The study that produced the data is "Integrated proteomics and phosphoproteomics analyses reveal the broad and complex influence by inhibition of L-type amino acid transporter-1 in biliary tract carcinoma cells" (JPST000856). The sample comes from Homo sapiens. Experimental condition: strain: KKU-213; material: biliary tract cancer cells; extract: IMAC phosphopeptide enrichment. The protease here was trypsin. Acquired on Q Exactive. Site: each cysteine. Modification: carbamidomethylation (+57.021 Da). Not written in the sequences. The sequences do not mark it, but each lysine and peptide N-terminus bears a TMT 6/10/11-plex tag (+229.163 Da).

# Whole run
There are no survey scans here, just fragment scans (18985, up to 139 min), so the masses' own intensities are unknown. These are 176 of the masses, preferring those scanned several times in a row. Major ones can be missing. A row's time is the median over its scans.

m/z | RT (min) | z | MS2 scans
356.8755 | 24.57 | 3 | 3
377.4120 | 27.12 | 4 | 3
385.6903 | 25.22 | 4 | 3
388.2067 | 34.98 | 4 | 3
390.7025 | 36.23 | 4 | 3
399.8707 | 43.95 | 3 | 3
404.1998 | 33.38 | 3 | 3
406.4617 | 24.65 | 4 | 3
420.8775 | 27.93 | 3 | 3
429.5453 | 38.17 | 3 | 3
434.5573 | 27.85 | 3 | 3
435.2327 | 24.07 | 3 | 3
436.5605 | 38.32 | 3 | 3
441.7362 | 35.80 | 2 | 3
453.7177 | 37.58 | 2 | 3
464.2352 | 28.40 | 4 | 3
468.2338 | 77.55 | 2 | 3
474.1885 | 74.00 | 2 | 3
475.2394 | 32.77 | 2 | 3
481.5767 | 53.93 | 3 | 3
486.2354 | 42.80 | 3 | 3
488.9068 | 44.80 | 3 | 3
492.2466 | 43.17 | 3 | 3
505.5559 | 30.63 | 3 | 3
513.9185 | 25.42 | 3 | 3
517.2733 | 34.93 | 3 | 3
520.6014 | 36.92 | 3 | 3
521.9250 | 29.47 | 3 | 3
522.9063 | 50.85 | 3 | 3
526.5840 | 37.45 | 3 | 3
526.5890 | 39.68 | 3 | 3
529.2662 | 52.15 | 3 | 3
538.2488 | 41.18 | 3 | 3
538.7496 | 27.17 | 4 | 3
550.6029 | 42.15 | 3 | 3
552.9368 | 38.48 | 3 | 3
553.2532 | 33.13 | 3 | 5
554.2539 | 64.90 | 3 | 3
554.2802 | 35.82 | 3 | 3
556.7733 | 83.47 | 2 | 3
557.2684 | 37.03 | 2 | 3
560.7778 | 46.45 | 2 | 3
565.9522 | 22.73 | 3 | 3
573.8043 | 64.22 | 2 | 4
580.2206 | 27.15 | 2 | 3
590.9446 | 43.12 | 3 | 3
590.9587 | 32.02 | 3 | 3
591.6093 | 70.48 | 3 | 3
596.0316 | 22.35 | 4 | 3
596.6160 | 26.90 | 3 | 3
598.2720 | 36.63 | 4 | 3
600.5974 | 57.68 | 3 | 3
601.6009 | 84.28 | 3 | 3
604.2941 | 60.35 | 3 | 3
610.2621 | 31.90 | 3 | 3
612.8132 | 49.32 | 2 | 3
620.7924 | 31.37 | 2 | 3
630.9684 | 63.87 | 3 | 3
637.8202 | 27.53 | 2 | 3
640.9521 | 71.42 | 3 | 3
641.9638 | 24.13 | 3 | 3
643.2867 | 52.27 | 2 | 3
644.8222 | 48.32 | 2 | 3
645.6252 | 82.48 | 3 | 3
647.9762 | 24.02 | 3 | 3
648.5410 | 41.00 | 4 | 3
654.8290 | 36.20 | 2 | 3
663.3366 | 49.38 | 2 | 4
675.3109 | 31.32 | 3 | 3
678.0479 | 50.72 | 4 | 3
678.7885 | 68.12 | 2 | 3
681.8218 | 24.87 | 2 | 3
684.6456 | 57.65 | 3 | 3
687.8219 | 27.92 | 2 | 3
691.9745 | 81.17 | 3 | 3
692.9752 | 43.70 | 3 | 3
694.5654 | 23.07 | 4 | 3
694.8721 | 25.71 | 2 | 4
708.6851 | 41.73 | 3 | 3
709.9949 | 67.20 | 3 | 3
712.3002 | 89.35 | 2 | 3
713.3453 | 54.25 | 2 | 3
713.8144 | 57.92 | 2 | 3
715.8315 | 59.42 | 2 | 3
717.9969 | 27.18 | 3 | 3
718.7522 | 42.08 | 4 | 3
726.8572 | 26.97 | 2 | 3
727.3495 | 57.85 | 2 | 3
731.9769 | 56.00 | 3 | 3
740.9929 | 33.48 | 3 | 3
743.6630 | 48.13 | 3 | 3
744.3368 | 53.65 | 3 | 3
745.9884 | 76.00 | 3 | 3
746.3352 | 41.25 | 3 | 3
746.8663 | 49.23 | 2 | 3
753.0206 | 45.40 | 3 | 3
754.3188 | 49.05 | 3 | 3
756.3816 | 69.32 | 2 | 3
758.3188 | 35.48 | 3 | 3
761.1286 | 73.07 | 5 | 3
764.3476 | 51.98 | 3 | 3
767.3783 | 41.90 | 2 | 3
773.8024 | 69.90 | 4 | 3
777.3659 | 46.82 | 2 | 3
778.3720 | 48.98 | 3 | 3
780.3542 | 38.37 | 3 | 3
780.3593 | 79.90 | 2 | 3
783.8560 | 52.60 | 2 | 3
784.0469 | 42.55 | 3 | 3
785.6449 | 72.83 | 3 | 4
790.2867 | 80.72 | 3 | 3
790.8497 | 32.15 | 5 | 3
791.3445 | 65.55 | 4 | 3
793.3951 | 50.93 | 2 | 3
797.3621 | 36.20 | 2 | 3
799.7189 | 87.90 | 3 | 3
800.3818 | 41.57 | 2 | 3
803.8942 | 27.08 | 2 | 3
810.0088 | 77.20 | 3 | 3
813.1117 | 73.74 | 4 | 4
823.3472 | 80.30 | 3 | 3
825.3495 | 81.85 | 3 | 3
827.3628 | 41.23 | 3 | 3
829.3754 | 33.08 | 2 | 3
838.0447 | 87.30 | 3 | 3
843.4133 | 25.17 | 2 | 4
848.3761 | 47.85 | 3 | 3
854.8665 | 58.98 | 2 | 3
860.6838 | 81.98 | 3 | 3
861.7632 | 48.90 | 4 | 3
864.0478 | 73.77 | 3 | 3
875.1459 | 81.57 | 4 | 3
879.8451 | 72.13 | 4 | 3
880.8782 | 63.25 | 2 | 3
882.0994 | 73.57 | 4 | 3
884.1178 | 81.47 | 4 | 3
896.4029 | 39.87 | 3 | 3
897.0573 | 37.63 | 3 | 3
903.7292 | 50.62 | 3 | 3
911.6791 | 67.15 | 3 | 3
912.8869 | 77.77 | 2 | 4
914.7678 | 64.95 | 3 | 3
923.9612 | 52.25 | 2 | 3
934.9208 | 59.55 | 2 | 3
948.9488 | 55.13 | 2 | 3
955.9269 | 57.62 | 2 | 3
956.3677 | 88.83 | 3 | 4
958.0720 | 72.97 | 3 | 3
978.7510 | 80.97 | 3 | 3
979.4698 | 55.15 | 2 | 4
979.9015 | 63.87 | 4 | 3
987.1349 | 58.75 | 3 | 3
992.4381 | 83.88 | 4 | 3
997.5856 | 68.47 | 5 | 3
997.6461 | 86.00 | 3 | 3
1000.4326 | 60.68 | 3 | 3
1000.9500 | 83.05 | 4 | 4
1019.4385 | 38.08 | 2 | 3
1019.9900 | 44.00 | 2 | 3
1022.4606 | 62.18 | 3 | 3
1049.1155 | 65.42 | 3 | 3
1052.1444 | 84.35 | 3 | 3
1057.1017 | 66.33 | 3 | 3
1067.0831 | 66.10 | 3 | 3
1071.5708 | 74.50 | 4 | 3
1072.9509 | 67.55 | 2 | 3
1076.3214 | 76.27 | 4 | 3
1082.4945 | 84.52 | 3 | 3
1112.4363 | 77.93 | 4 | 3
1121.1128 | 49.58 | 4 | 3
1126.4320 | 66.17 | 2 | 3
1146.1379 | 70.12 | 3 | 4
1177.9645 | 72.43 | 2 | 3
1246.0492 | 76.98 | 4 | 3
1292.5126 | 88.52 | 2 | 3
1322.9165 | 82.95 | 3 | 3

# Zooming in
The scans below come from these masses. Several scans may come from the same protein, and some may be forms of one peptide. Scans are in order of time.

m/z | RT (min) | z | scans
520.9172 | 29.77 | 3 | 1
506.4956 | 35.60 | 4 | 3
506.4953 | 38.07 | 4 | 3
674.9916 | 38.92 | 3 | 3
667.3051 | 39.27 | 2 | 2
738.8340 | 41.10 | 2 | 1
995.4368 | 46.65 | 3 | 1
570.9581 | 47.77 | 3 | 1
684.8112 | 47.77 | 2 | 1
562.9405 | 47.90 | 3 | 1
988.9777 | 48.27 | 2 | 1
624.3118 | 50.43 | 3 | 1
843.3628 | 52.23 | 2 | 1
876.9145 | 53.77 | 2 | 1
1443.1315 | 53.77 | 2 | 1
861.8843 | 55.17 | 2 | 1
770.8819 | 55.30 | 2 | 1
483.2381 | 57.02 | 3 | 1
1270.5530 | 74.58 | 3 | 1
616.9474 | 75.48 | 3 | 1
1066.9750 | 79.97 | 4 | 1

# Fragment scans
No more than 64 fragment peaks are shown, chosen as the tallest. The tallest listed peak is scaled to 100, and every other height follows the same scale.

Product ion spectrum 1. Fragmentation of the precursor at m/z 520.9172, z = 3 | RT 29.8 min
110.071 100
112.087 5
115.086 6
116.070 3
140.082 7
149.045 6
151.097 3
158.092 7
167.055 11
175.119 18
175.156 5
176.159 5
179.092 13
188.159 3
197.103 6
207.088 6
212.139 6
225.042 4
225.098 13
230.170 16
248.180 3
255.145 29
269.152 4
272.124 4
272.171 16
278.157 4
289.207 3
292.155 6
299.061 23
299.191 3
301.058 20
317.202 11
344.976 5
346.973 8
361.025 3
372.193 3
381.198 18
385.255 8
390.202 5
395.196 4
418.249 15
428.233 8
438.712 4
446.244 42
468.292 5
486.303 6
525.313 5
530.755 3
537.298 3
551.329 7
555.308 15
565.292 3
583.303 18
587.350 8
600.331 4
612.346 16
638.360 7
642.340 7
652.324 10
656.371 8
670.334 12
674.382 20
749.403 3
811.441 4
Top hit: SEHS[Phospho]HSTTLPR
Reliability: 0.95
Other contenders: nothing close
Protein: Integrin beta-4 (ITGB4, P16144)
Peak assignments: Imm-H = 110.071, b2 = 446.244, y2-NH3 = 255.145, y6 = 674.382, b3 = 583.303, y1 = 175.119, y2 = 272.171, tag ion = 230.170, a3 = 555.308, a2 = 418.249, int HS = 225.098, b1 = 317.202, b4-H3PO4 = 652.324, y5 = 587.350, b2-H2O = 428.233, y3 = 385.255, y6-H2O = 656.371, y1-NH3 = 158.092, int HS-H2O = 207.088, int HS-CO = 197.103, b3(2+) = 292.155, y4 = 486.303, y4-H2O = 468.292, Imm-R-NH3 = 112.087, y7 = 811.441, b5-H3PO4(2+) = 395.196, b6-H3PO4(2+) = 438.712, a1 = 289.207, b3-H2O = 565.292

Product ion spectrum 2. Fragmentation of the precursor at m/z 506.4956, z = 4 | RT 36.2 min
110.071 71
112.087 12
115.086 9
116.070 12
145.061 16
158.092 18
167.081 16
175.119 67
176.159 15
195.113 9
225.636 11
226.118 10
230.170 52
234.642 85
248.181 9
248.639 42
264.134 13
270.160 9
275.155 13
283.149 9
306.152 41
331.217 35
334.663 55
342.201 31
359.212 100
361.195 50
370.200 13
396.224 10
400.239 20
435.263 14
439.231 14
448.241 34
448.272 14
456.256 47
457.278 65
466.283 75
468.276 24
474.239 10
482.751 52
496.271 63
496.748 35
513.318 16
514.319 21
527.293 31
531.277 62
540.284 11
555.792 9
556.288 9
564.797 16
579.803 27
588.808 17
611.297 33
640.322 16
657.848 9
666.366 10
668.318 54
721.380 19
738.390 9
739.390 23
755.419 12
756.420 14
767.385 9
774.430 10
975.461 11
Top hit: EHN[Deamidated]GVPPS[Phospho]PDRAPPSR
Reliability: 0.90
Other contenders: nothing close
Protein: Keratinocyte differentiation factor 1 (KDF1, Q8NAX2) (or a close relative)
Peak assignments: b1 = 359.212, Imm-H = 110.071, y1 = 175.119, b2 = 496.271, y10-H3PO4(2+) = 531.277, b4(2+) = 334.663, b4 = 668.318, tag ion = 230.170, y9-H3PO4(2+) = 482.751, y4 = 456.256, b2(2+) = 248.639, b3(2+) = 306.152, a1 = 331.217, y8(2+) = 448.241, b3 = 611.297, y6(2+) = 342.201, y5 = 527.293, y11-H3PO4(2+) = 579.803, a2 = 468.276, a5 = 739.390, y1-NH3 = 158.092, a4 = 640.322, y4-NH3 = 439.231, Imm-R-NH3 = 112.087, y6-NH3 = 666.366, y13-H3PO4(2+) = 657.848, int PP = 195.113, b5 = 767.385

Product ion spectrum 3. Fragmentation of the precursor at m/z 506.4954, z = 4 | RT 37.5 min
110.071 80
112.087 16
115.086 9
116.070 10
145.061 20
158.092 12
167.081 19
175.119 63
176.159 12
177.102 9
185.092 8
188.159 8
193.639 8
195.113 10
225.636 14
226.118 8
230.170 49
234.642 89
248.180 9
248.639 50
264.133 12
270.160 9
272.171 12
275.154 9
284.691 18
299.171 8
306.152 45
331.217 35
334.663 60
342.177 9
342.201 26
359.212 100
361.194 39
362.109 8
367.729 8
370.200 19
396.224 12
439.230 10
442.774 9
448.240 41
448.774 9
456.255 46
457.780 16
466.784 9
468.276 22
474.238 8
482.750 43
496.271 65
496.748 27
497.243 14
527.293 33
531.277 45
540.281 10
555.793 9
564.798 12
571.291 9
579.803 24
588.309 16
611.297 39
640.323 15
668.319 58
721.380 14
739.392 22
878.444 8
Same precursor as scan 2. Recurring here: scan 2's b3(2+), b4, b4(2+), y1, y4, y5, y6(2+) and y8(2+).
Top hit: EHN[Deamidated]GVPPS[Phospho]PDRAPPSR
Reliability: 0.90
Other contenders: nothing close
Protein: Keratinocyte differentiation factor 1 (KDF1, Q8NAX2) (or a close relative)
Peak assignments: b1 = 359.212, Imm-H = 110.071, b2 = 496.271, y1 = 175.119, b4(2+) = 334.663, b4 = 668.319, b2(2+) = 248.639, tag ion = 230.170, y4 = 456.255, b3(2+) = 306.152, y10-H3PO4(2+) = 531.277, y9-H3PO4(2+) = 482.750, y8(2+) = 448.240, b3 = 611.297, a1 = 331.217, y5 = 527.293, y6(2+) = 342.201, y11-H3PO4(2+) = 579.803, a2 = 468.276, int PS-H2O = 167.081, Imm-R-NH3 = 112.087, a4 = 640.323, y1-NH3 = 158.092, y4-NH3 = 439.230, int PP = 195.113, y3-NH3 = 342.177, int PPS[Phospho] = 362.109, int PS = 185.092, y8-NH3 = 878.444

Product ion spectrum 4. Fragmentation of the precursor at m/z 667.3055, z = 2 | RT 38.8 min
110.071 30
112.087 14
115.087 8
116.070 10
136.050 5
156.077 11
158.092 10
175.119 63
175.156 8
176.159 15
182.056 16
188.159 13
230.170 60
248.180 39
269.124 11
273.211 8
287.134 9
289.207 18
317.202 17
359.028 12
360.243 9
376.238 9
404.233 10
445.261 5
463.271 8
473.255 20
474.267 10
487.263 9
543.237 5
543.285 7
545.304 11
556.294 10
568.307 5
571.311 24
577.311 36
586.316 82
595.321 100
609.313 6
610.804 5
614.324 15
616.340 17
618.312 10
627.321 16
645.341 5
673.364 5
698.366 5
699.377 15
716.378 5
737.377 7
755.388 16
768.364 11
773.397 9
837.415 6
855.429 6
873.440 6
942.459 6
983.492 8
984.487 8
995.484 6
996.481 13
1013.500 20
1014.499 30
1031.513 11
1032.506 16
Top hit: SSS[Phospho]M[Oxidation]AAGLER
Reliability: 0.95
Other contenders: nothing close
Protein: Isoform 5 of BAR/IMD domain-containing adapter protein 2 (BAIAP2, Q9UQB8-5) (or a close relative)
Peak assignments: y1 = 175.119, tag ion = 230.170, b3-H3PO4 = 473.255, a1 = 289.207, b1 = 317.202, y6 = 616.340, y7-CH4SO = 699.377, Imm-R-NH3 = 112.087, y5 = 545.304, b2 = 404.233, y1-NH3 = 158.092, precursor-H3PO4(2+) = 618.312, y4 = 474.267, y2-NH3 = 287.134, a2 = 376.238, a3 = 543.237

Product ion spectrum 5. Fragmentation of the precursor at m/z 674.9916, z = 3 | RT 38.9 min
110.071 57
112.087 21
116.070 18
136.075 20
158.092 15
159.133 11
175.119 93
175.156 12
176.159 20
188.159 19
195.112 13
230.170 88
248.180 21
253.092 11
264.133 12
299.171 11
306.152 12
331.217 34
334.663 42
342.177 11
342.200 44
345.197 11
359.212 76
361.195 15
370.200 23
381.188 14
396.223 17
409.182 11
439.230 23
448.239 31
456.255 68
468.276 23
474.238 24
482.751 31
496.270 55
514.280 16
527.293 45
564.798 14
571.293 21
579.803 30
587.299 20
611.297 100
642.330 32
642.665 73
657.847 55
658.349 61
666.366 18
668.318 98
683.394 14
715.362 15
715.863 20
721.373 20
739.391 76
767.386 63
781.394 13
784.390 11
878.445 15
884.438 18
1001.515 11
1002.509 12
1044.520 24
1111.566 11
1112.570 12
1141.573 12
The same neutral mass as scan 2, at another charge, but 3 min later. The peaks in common include scan 2's b4, b4(2+), b5, y1, y4, y5, y6(2+) and y8(2+).
Top hit: EHN[Deamidated]GVPPS[Phospho]PDRAPPSR
Reliability: 0.90
Other contenders: nothing close
Protein: Keratinocyte differentiation factor 1 (KDF1, Q8NAX2) (or a close relative)
Peak assignments: b3 = 611.297, b4 = 668.318, y1 = 175.119, tag ion = 230.170, b1 = 359.212, a5 = 739.391, y4 = 456.255, b5 = 767.386, y13-H3PO4(2+) M+1 = 658.349, Imm-H = 110.071, y13-H3PO4(2+) = 657.847, b2 = 496.270, y5 = 527.293, y6(2+) = 342.200, b4(2+) = 334.663, a1 = 331.217, precursor-H3PO4(3+) = 642.330, y8(2+) = 448.239, y9-H3PO4(2+) = 482.751, y11-H3PO4(2+) = 579.803, a2 = 468.276, y4-NH3 = 439.230, Imm-R-NH3 = 112.087, y14-H3PO4(2+) M+1 = 715.863, y6-NH3 = 666.366, y1-NH3 = 158.092, y14-H3PO4(2+) = 715.362, y8-NH3 = 878.445, y6 = 683.394, int PP = 195.112, y7-NH3 = 781.394, b3(2+) = 306.152, y3-NH3 = 342.177, int HN[Deamidated] = 253.092, int HN[Deamidated]GV = 409.182

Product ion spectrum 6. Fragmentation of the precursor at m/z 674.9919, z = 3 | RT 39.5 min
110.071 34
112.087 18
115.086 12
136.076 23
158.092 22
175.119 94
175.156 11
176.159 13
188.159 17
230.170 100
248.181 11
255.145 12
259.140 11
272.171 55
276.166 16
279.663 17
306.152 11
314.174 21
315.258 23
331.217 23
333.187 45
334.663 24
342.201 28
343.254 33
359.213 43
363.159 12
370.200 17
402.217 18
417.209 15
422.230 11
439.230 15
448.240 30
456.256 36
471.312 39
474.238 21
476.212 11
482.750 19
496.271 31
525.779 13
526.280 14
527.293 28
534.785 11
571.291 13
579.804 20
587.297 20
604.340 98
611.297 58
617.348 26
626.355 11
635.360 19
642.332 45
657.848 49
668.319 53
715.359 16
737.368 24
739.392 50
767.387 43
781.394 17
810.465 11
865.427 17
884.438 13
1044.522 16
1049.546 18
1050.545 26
Same neutral mass as scan 2, in a different charge state, but 3 min later. Recurring here: scan 2's b4, b4(2+), b5, y1, y4, y5, y6(2+) and y8(2+).
Top hit: EHN[Deamidated]GVPPS[Phospho]PDRAPPSR
Reliability: 0.90
Other contenders: nothing close
Protein: Keratinocyte differentiation factor 1 (KDF1, Q8NAX2) (or a close relative)
Peak assignments: tag ion = 230.170, y1 = 175.119, b3 = 611.297, b4 = 668.319, a5 = 739.392, y13-H3PO4(2+) = 657.848, precursor-H3PO4(3+) = 642.332, b5 = 767.387, b1 = 359.213, y4 = 456.256, Imm-H = 110.071, b2 = 496.271, y8(2+) = 448.240, y5 = 527.293, y6(2+) = 342.201, b4(2+) = 334.663, a1 = 331.217, y1-NH3 = 158.092, y11-H3PO4(2+) = 579.804, y9-H3PO4(2+) = 482.750, Imm-R-NH3 = 112.087, y7-NH3 = 781.394, y14-H3PO4(2+) = 715.359, y4-NH3 = 439.230, y5-H2O(2+) = 255.145, b3(2+) = 306.152

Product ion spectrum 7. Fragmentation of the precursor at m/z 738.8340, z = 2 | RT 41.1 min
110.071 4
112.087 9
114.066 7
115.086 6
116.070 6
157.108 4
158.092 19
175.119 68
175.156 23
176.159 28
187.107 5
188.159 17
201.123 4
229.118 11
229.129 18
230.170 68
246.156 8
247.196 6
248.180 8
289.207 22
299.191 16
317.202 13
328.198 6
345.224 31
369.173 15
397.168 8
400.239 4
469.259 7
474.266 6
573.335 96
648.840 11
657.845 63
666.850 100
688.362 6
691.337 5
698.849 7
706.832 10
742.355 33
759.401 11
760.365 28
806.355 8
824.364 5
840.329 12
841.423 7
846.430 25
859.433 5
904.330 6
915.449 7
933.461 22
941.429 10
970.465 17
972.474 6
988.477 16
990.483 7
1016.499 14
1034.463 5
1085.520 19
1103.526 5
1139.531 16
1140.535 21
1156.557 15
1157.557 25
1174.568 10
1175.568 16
Top hit: S[Phospho]M[Oxidation]SSADVEVAR
Reliability: 0.90
Other contenders: SM[Oxidation]S[Phospho]SADVEVAR (prob. 0.10)
Protein: Isoform 5 of BAR/IMD domain-containing adapter protein 2 (BAIAP2, Q9UQB8-5)
Peak assignments (first sequence): y5 = 573.335, y1 = 175.119, tag ion = 230.170, y3 = 345.224, y8 = 846.430, y9 = 933.461, y1-NH3 = 158.092, y2-NH3 = 229.129, a1 = 369.173, y10-CH4SO = 1016.499, b6-CH4SO = 840.329, y7 = 759.401, precursor-CH4SO(2+) = 706.832, Imm-R-NH3 = 112.087, b1 = 397.168, y2 = 246.156, b6-H3PO4 = 806.355, y9-H2O = 915.449, y4 = 474.266, b6 = 904.330, y6 = 688.362, y3-NH3 = 328.198, b8-H3PO4 = 1034.463, y1-H2O = 157.108

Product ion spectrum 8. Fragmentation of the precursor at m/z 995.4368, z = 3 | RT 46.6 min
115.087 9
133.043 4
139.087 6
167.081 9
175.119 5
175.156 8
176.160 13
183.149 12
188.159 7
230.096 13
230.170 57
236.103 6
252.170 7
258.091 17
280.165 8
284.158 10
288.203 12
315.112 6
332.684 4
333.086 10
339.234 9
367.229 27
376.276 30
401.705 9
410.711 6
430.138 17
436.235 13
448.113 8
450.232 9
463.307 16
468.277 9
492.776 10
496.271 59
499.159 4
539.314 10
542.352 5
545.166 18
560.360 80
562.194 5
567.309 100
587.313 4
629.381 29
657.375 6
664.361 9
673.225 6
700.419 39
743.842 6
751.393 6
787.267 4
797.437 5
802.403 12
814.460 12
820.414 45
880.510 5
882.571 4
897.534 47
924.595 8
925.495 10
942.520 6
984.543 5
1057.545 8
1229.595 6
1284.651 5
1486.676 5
Top hit: HEAPSS[Phospho]PISGQPCGDDQNAS[Phospho]PSK
Reliability: 0.95
Other contenders: nothing close
Protein: Nuclear receptor corepressor 1 (NCOR1, O75376)
Peak assignments: b3 = 567.309, y3 = 560.360, b2 = 496.271, tag ion = 230.170, b6-H3PO4 = 820.414, y5-H3PO4 = 700.419, y1 = 376.276, y4-H3PO4 = 629.381, b1 = 367.229, int PCGDD = 545.166, int PC = 258.091, int PCGD = 430.138, y2 = 463.307, int PC-CO = 230.096, y6-H3PO4 = 814.460, b3(2+) = 284.158, a3 = 539.314, int CGD = 333.086, b4 = 664.361, a2 = 468.277, a1 = 339.234, int CGDD = 448.113, y8-H3PO4 = 1057.545, y7-H3PO4 = 942.520, b6-H3PO4(2+) = 410.711, b5 = 751.393, int PCGDDQ = 673.225, y10-H3PO4 = 1229.595, y12-H3PO4(2+) = 743.842, int PCG = 315.112, y12-H3PO4 = 1486.676, y3-H2O = 542.352, Imm-C(cam) = 133.043, b4(2+) = 332.684

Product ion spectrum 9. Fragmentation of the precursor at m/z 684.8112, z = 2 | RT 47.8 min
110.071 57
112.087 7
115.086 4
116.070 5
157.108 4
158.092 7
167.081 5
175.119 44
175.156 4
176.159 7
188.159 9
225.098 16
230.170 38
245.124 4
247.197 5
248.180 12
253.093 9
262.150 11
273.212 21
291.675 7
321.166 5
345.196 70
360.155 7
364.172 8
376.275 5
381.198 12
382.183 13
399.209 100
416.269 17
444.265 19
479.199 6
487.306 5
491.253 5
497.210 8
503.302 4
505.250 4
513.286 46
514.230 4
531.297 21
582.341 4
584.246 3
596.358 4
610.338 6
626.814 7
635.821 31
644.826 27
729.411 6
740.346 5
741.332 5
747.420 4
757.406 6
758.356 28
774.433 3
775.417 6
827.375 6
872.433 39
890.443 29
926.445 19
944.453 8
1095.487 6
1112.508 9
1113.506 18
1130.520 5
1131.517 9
Top hit: DVS[Phospho]PFDHSR
Reliability: 0.99
Other contenders: nothing close
Protein: Tyrosine-protein phosphatase non-receptor type 1 (PTPN1, P18031)
Peak assignments: y3 = 399.209, b1 = 345.196, Imm-H = 110.071, b3-H3PO4 = 513.286, y1 = 175.119, b6-H3PO4 = 872.433, tag ion = 230.170, precursor-H3PO4(2+) = 635.821, y6 = 758.356, y8-H3PO4 = 926.445, b2 = 444.265, a2 = 416.269, int HS = 225.098, y3-NH3 = 382.183, y3-H2O = 381.198, y2 = 262.150, int DH = 253.093, y4-NH3 = 497.210, y1-NH3 = 158.092, int PFD = 360.155, Imm-R-NH3 = 112.087, b4-H3PO4 = 610.338, y7-H3PO4 = 827.375, b5-H3PO4 = 757.406, y6-H2O = 740.346, y6-NH3 = 741.332, y4 = 514.230, y2-NH3 = 245.124, b7-H3PO4(2+) = 505.250, y1-H2O = 157.108, int PFDHS = 584.246

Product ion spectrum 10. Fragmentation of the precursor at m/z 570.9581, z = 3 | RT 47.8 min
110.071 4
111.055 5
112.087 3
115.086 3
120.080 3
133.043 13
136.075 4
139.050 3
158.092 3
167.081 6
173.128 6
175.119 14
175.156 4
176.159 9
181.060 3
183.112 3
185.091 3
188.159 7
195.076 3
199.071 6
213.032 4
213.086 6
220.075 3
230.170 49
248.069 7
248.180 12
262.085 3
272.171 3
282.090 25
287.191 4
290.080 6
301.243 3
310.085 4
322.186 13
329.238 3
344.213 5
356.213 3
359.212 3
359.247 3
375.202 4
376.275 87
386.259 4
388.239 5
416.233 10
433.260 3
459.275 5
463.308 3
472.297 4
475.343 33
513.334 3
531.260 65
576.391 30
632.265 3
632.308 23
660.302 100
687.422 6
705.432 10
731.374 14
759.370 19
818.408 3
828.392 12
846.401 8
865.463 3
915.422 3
Top hit: GEDEVSCETVK
Reliability: 0.99
Other contenders: nothing close
Protein: Regulator of microtubule dynamics protein 3 (RMDN3, Q96TC7)
Peak assignments: b4 = 660.302, y1 = 376.275, b3 = 531.260, tag ion = 230.170, y2 = 475.343, y3 = 576.391, a4 = 632.308, b5 = 759.370, a5 = 731.374, Imm-C(cam) = 133.043, b6-H2O = 828.392, b2 = 416.233, y4 = 705.432, b6 = 846.401, int SC = 248.069, y4-H2O = 687.422, int CE = 290.080, y4-H2O(2+) = 344.213, a2 = 388.239, b1 = 287.191, int CE-CO = 262.085, a6 = 818.408, y5 = 865.463, int SC-CO = 220.075, y1-NH3 = 359.247

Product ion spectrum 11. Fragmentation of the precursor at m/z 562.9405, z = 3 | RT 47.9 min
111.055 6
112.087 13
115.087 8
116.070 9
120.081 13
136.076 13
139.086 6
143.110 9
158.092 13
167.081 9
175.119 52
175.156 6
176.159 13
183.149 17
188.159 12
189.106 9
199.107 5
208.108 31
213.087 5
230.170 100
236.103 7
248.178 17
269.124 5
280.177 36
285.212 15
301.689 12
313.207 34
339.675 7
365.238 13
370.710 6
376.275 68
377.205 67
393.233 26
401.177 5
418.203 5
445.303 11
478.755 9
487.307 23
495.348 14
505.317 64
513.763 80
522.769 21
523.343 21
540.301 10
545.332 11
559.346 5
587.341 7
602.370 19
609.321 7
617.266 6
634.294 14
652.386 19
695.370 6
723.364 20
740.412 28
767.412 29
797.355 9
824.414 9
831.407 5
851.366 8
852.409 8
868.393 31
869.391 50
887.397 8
Top hit: M[Oxidation]PIEDSS[Phospho]PEK
Reliability: 0.65
Other contenders: M[Oxidation]PIEDS[Phospho]SPEK (prob. 0.30)
Protein: Nuclear receptor corepressor 1 (NCOR1, O75376)
Peak assignments (first sequence): tag ion = 230.170, y1 = 376.275, b1 = 377.205, y2 = 505.317, b5-CH4SO = 767.412, y2-H2O = 487.307, b3-CH4SO = 523.343, y3 = 602.370, b4-CH4SO = 652.386, y3(2+) = 301.689, b3 = 587.341, b5 = 831.407, a3 = 559.346

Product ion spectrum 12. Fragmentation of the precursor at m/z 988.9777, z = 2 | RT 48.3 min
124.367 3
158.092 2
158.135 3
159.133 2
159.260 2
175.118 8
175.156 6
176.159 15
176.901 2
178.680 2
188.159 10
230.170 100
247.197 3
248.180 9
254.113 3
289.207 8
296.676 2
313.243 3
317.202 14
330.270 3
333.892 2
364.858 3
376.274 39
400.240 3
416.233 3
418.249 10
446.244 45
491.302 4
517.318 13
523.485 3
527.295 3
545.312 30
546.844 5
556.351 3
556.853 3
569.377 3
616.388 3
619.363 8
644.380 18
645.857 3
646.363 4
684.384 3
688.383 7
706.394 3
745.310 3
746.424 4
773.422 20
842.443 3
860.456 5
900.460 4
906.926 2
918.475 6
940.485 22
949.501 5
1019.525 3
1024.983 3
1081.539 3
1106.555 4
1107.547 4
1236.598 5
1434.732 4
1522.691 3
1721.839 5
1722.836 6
Top hit: SEVVESTT[Phospho]ESQDK
Reliability: 0.65
Other contenders: SEVVESTTES[Phospho]QDK (prob. 0.25); SEVVEST[Phospho]TESQDK (prob. 0.05)
Protein: Telomere-associated protein RIF1 (RIF1, Q5UIP0)
Peak assignments (first sequence): tag ion = 230.170, b2 = 446.244, y1 = 376.274, b3 = 545.312, b5 = 773.422, b4 = 644.380, b1 = 317.202, a3 = 517.318, a2 = 418.249, a1 = 289.207, y3 = 619.363, y4-H2O = 688.383, y6-H3PO4 = 918.475, b6 = 860.456, y2 = 491.302, y8-H3PO4 = 1106.555, y7-H3PO4 = 1019.525, a4 = 616.388, y4 = 706.394, b6-H2O = 842.443

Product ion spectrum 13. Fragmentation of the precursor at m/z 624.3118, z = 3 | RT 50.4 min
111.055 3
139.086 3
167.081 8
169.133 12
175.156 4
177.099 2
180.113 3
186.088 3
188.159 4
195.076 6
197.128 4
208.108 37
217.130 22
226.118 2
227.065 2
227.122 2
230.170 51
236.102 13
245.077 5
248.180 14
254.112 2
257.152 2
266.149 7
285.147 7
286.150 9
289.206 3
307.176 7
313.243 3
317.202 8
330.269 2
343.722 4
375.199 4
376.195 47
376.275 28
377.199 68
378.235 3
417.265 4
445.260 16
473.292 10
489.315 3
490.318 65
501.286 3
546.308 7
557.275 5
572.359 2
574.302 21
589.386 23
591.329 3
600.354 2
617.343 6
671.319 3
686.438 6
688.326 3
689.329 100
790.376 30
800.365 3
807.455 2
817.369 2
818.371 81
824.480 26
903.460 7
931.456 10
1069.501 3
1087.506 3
Top hit: SQEDEISS[Phospho]PVNK
Reliability: 0.90
Other contenders: SQEDEIS[Phospho]SPVNK (prob. 0.10)
Protein: Telomere-associated protein RIF1 (RIF1, Q5UIP0)
Peak assignments (first sequence): b4 = 689.329, b5 = 818.371, y2 = 490.318, tag ion = 230.170, a5 = 790.376, y1 = 376.275, y3 = 589.386, b3 = 574.302, b2 = 445.260, int PV-CO = 169.133, b6 = 931.456, y2-NH3 = 473.292, b1 = 317.202, a3 = 546.308, a6 = 903.460, y4 = 686.438, int ED = 245.077, b3-NH3 = 557.275, int PV = 197.128, a2 = 417.265, y4(2+) = 343.722, b4-H2O = 671.319, b5-H2O = 800.365, y5-H3PO4(2+) = 378.235, b8-H3PO4 = 1087.506, a1 = 289.206, y3-NH3 = 572.359, int ED-H2O = 227.065

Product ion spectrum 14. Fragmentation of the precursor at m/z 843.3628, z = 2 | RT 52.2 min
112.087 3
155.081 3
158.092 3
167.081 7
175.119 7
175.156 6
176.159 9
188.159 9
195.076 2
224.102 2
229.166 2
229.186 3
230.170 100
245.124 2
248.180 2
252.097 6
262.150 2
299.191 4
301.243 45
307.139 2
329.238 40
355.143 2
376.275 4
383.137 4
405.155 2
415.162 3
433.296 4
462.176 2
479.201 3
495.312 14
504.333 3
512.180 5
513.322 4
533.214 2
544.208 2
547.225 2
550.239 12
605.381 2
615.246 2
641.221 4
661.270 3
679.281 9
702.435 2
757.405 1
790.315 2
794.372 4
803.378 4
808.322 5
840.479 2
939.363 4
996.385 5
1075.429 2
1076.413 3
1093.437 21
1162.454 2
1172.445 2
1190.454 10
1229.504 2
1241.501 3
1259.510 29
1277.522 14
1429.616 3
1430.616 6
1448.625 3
Top hit: VPS[Phospho]PGMEEAGCSR
Reliability: 0.99
Other contenders: nothing close
Protein: BRCA1-A complex subunit RAP80 (UIMC1, Q96RL1)
Peak assignments: tag ion = 230.170, a1 = 301.243, b1 = 329.238, y12-H3PO4 = 1259.510, y10 = 1093.437, b3-H3PO4 = 495.312, y5 = 550.239, y6 = 679.281, y1 = 175.119, y9 = 996.385, y7 = 808.322, precursor-H3PO4(2+) = 794.372, y8 = 939.363, y1-NH3 = 158.092, int PG = 155.081, y6-H2O = 661.270, y4 = 479.201, y10-NH3 = 1076.413, Imm-R-NH3 = 112.087, int PGME = 415.162, y11-H3PO4 = 1162.454, y7-H2O = 790.315, y2-NH3 = 245.124, y10-H2O = 1075.429, y5-NH3 = 533.214, y3-NH3 = 405.155, int PGMEE = 544.208, y4-NH3 = 462.176, y10(2+) = 547.225, y2 = 262.150, int PGMEEA = 615.246

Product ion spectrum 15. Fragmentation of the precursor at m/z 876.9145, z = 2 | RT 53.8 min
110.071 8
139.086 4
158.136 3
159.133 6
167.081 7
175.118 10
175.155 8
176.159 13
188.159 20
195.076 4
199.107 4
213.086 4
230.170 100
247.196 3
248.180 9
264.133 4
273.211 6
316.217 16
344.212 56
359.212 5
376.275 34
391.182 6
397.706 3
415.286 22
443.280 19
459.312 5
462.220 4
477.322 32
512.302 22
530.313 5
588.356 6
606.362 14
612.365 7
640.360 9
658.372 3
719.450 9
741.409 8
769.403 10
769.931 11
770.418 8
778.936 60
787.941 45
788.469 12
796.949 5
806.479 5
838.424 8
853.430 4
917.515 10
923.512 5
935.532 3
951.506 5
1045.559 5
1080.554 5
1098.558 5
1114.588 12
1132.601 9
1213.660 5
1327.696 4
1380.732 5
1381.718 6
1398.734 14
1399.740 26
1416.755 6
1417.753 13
Top hit: NVS[Phospho]QES[Phospho]LETK
Reliability: 0.99
Other contenders: nothing close
Protein: Telomere-associated protein RIF1 (RIF1, Q5UIP0)
Peak assignments: tag ion = 230.170, b1 = 344.212, y1 = 376.275, y2 = 477.322, a2 = 415.286, b3-H3PO4 = 512.302, b2 = 443.280, a1 = 316.217, y3 = 606.362, y5-H3PO4 = 788.469, b5-H3PO4 = 769.403, y6-H3PO4 = 917.515, b4-H3PO4 = 640.360, y4 = 719.450, y3-H2O = 588.356, y2-H2O = 459.312

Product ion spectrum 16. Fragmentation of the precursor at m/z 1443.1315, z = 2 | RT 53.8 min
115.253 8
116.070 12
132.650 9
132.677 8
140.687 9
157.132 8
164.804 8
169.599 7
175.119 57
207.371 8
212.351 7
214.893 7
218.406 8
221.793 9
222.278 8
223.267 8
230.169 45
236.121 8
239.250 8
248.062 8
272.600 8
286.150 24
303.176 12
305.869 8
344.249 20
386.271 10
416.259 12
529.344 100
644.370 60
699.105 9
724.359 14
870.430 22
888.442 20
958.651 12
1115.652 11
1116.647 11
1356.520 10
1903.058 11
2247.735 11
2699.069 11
Top hit: RKTSS[Phospho]DDES[Phospho]EEDEDDLLQR
Reliability: 0.35
Other contenders: RKTS[Phospho]SDDES[Phospho]EEDEDDLLQR (prob. 0.30); RKT[Phospho]SSDDES[Phospho]EEDEDDLLQR (prob. 0.25)
Protein: U3 small nucleolar RNA-associated protein 18 homolog (UTP18, Q9Y5J1)
Peak assignments (first sequence): y4 = 529.344, y5 = 644.370, y1 = 175.119, tag ion = 230.169, y2-NH3 = 286.150, y7-H2O = 870.430, y7 = 888.442, y2 = 303.176, y3 = 416.259, b6-H3PO4 M+1 = 1116.647, b6-H3PO4 = 1115.652, b1 = 386.271

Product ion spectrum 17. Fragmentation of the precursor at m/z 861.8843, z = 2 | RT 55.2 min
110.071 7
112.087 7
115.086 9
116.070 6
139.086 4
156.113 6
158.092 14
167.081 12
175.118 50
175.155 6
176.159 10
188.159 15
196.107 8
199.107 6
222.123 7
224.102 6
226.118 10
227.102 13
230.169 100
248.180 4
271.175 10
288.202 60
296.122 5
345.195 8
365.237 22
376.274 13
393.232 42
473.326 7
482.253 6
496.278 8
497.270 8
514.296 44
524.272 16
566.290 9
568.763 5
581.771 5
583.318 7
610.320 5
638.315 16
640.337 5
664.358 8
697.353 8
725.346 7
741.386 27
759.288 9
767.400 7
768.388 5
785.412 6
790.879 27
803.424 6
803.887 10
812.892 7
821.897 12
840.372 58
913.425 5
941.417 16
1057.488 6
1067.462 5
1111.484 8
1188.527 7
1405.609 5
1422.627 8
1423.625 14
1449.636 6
Top hit: YMNSDTTS[Phospho]PELR
Reliability: 0.98
Other contenders: nothing close
Protein: Paired amphipathic helix protein Sin3a (SIN3A, Q96ST3)
Peak assignments: tag ion = 230.169, y2 = 288.202, b5 = 840.372, y1 = 175.118, y4 = 514.296, b1 = 393.232, a1 = 365.237, b2 = 524.272, b3 = 638.315, b6 = 941.417, y1-NH3 = 158.092, int PE = 227.102, y2-NH3 = 271.175, a4 = 697.353, a2 = 496.278, b8-H3PO4 = 1111.484, y4-NH3 = 497.270, precursor-H3PO4(2+) = 812.892, Imm-R-NH3 = 112.087, b4 = 725.346, y5-H3PO4 = 583.318, int PE-CO = 199.107, y7-H3PO4 = 785.412, a3 = 610.320, a6 = 913.425

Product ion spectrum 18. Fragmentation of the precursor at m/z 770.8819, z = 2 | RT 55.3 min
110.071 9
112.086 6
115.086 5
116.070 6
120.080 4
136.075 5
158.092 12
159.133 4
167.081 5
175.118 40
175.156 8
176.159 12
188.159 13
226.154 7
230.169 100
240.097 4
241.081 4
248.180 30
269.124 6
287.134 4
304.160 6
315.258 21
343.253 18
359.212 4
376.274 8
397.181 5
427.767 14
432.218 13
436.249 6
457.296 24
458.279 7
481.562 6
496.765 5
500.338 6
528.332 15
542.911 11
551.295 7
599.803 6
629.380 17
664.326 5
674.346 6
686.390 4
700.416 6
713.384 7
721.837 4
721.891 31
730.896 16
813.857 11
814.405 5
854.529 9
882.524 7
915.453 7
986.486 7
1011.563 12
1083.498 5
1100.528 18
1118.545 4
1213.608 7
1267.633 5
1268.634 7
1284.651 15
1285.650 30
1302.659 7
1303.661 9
Top hit: LNATAS[Phospho]LEQER
Reliability: 0.99
Other contenders: nothing close
Protein: Wolframin (WFS1, O76024)
Peak assignments: tag ion = 230.169, y1 = 175.118, precursor-H3PO4(2+) = 721.891, b2 = 457.296, a1 = 315.258, b1 = 343.253, y10-H3PO4 = 1100.528, b4 = 629.380, b3 = 528.332, y3 = 432.218, b8-H3PO4 = 1011.563, y1-NH3 = 158.092, b7-H3PO4 = 882.524, y8-H3PO4 = 915.453, y9-H3PO4 = 986.486, a3 = 500.338, b5 = 700.416, Imm-R-NH3 = 112.086, y5 = 674.346, y2 = 304.160, y7-H3PO4 = 814.405, y2-NH3 = 287.134

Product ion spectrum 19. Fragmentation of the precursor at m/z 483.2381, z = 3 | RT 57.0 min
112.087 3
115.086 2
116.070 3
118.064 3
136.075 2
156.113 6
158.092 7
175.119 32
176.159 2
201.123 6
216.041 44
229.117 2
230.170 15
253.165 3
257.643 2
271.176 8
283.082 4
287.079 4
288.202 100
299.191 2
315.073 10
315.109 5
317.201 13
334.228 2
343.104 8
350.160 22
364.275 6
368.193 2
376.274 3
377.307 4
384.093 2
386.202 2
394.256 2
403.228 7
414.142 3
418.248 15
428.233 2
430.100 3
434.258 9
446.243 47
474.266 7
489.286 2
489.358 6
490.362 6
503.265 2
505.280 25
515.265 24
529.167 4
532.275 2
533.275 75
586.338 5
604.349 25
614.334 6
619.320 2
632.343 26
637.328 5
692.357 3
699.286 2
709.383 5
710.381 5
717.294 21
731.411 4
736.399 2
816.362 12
Top hit: SESVVY[Phospho]ADIR
Reliability: 0.99
Other contenders: nothing close
Protein: Myelin protein zero-like protein 1 (MPZL1, O95297)
Peak assignments: y2 = 288.202, b3 = 533.275, b2 = 446.243, Imm-Y(ph) = 216.041, y1 = 175.119, b4 = 632.343, a3 = 505.280, a4 = 604.349, b3-H2O = 515.265, y5 = 717.294, tag ion = 230.170, a2 = 418.248, b1 = 317.201, y6 = 816.362, int Y[Phospho]A = 315.073, y2-NH3 = 271.176, int VY[Phospho] = 343.104, y4 = 474.266, y3 = 403.228, y1-NH3 = 158.092, b4-H2O = 614.334, int DI-CO = 201.123, int VY[Phospho]-CO = 315.109, b5 = 731.411, int Y[Phospho]A-CO = 287.079, int VY[Phospho]AD = 529.167, Imm-R-NH3 = 112.087, int Y[Phospho]AD = 430.100, int VY[Phospho]A = 414.142, y5-H2O = 699.286, y3-NH3 = 386.202, b2-H2O = 428.233, int DI = 229.117, Imm-Y = 136.075

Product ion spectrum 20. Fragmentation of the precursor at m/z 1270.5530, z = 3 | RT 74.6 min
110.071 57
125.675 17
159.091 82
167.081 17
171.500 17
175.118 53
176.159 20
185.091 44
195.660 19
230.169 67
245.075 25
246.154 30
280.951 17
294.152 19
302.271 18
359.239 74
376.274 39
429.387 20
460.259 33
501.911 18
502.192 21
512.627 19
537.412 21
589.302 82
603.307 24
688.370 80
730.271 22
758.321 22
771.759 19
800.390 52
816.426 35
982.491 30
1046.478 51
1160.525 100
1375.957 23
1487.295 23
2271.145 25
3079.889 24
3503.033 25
Top hit: TEEVQDDNWGETTTAITGTS[Phospho]EHSIS[Phospho]QEDIAR
Reliability: 0.15
Other contenders: TEEVQDDNWGETTTAITGTSEHS[Phospho]IS[Phospho]QEDIAR (prob. 0.15); TEEVQDDNWGETTTAIT[Phospho]GTSEHSIS[Phospho]QEDIAR (prob. 0.10); TEEVQDDNWGET[Phospho]TTAITGTSEHSIS[Phospho]QEDIAR (prob. 0.10)
Protein: Vang-like protein 1 (VANGL1, Q8TAA9), if the peptide is right
Peak assignments (first sequence): b8 = 1160.525, Imm-W = 159.091, b3 = 589.302, b4 = 688.370, y3 = 359.239, tag ion = 230.169, Imm-H = 110.071, y1 = 175.118, y7-H3PO4 = 800.390, b7 = 1046.478, b5 = 816.426, b2 = 460.259, y2 = 246.154, int ED = 245.075, y5 = 603.307

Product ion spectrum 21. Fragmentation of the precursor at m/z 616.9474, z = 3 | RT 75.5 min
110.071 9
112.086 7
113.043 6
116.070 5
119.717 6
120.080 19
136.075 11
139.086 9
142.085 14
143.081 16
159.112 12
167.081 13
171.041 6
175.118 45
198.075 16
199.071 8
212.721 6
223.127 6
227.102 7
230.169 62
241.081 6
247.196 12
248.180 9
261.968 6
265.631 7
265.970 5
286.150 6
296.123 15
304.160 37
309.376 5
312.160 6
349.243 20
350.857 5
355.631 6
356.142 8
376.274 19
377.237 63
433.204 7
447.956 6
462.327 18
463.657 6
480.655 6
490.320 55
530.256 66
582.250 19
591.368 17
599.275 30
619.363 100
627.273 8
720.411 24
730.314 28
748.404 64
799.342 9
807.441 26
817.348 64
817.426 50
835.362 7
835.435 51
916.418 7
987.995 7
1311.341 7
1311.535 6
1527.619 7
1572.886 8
Top hit: FLEESVSMS[Phospho]PEER
Reliability: 0.99
Other contenders: nothing close
Protein: Ubiquitin carboxyl-terminal hydrolase isozyme L3 (UCHL3, P15374)
Peak assignments: b3 = 619.363, y4 = 530.256, y7-H3PO4 = 817.348, b4 = 748.404, b1 = 377.237, tag ion = 230.169, b2 = 490.320, b5 = 835.435, b5-H2O = 817.426, y1 = 175.118, y2 = 304.160, y5-H3PO4 = 599.275, y6-H3PO4 = 730.314, a5 = 807.441, a4 = 720.411, a1 = 349.243, Imm-F = 120.080, a2 = 462.327, a3 = 591.368, int PEE = 356.142, y3 = 433.204, y4(2+) = 265.631, y8-H3PO4 = 916.418, Imm-R-NH3 = 112.086, int PE = 227.102, y2-H2O = 286.150

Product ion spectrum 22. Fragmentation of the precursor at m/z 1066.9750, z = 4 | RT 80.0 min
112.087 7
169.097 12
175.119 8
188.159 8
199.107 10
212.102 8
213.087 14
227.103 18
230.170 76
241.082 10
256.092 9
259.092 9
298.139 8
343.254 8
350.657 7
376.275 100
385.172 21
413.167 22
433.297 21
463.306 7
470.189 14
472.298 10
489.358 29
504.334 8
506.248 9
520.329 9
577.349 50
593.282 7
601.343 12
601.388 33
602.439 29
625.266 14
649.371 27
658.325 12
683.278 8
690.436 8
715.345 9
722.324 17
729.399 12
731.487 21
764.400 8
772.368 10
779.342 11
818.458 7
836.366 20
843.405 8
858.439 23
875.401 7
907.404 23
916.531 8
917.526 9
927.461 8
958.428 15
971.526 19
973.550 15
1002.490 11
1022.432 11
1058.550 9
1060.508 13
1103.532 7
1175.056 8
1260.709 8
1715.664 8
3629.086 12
Top hit: IEEQELSENT[Phospho]S[Phospho]LPAEEAN[Deamidated]GSLSEEEANGPELGSGK as its M+1 isotope
Reliability: 0.20
Other contenders: IEEQELSENT[Phospho]S[Phospho]LPAEEANGSLSEEEAN[Deamidated]GPELGSGK as its M+1 isotope (prob. 0.20); IEEQELSEN[Deamidated]T[Phospho]S[Phospho]LPAEEANGSLSEEEANGPELGSGK as its M+1 isotope (prob. 0.15); IEEQELSENT[Phospho]S[Phospho]LPAEEANGSLSEEEANGPELGSGK as its M+2 isotope (prob. 0.10)
Protein: Telomerase Cajal body protein 1 (WRAP53, Q9BUR4), if the peptide is right
Peak assignments (first sequence): y1 = 376.275, tag ion = 230.170, y4 = 577.349, b5 = 858.439, y2 = 433.297, b6 = 971.526, y8 = 973.550, b4 = 729.399, b3 = 601.343, b2 = 472.298, y3 = 520.329, b7 = 1058.550, y7 M+1 = 917.526, y7 = 916.531, y5 = 690.436, int PAE = 298.139, b1 = 343.254

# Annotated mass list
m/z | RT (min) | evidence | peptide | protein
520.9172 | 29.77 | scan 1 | SEHS[Phospho]HSTTLPR | ITGB4
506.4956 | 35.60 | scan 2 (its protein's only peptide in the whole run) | EHN[Deamidated]GVPPS[Phospho]PDRAPPSR | KDF1 (or a close relative) (rests on one peptide)
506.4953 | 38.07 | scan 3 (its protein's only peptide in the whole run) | EHN[Deamidated]GVPPS[Phospho]PDRAPPSR | KDF1 (or a close relative) (rests on one peptide)
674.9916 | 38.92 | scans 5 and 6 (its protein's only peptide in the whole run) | EHN[Deamidated]GVPPS[Phospho]PDRAPPSR | KDF1 (or a close relative) (rests on one peptide)
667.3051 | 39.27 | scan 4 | SSS[Phospho]M[Oxidation]AAGLER | BAIAP2 (or a close relative)
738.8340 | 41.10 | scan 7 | S[Phospho]M[Oxidation]SSADVEVAR (site uncertain) | BAIAP2
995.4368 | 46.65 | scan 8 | HEAPSS[Phospho]PISGQPCGDDQNAS[Phospho]PSK | NCOR1
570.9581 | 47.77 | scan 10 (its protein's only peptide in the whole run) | GEDEVSCETVK | RMDN3 (rests on one peptide)
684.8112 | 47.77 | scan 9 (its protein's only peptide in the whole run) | DVS[Phospho]PFDHSR | PTPN1 (rests on one peptide)
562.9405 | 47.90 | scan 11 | M[Oxidation]PIEDSS[Phospho]PEK (site uncertain) | NCOR1
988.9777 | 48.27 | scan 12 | SEVVESTT[Phospho]ESQDK (site uncertain) | RIF1
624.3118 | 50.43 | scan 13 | SQEDEISS[Phospho]PVNK (site uncertain) | RIF1
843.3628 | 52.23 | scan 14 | VPS[Phospho]PGMEEAGCSR | UIMC1
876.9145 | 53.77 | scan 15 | NVS[Phospho]QES[Phospho]LETK | RIF1
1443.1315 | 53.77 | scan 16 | RKTSS[Phospho]DDES[Phospho]EEDEDDLLQR (site uncertain) | UTP18
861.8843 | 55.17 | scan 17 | YMNSDTTS[Phospho]PELR | SIN3A
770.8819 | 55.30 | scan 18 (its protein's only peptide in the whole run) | LNATAS[Phospho]LEQER | WFS1 (rests on one peptide)
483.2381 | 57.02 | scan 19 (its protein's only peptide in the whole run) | SESVVY[Phospho]ADIR | MPZL1 (rests on one peptide)
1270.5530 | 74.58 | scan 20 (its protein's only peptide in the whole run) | TEEVQDDNWGETTTAITGTS[Phospho]EHSIS[Phospho]QEDIAR (only a guess) | VANGL1, if the peptide is right (rests on one peptide)
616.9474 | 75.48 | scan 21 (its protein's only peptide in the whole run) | FLEESVSMS[Phospho]PEER | UCHL3 (rests on one peptide)
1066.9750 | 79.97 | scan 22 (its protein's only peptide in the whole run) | IEEQELSENT[Phospho]S[Phospho]LPAEEAN[Deamidated]GSLSEEEANGPELGSGK as its M+1 isotope (only a guess) | WRAP53, if the peptide is right (rests on one peptide)

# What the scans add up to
- Scans 4 and 7: 2 peptides of Isoform 5 of BAR/IMD domain-containing adapter protein 2 (BAIAP2, Q9UQB8-5). These scans cover residues 364-373 and 509-519 of its 520 residues. 1 of the peptides could also come from a close relative.
- Scans 8 and 11: 2 peptides of Nuclear receptor corepressor 1 (NCOR1, O75376). These scans cover residues 153-175 and 1190-1199 of its 2440 residues.
- Scans 12, 13 and 15: 3 peptides of Telomere-associated protein RIF1 (RIF1, Q5UIP0). These scans cover residues 1422-1434, 1871-1880 and 2189-2200 of its 2472 residues.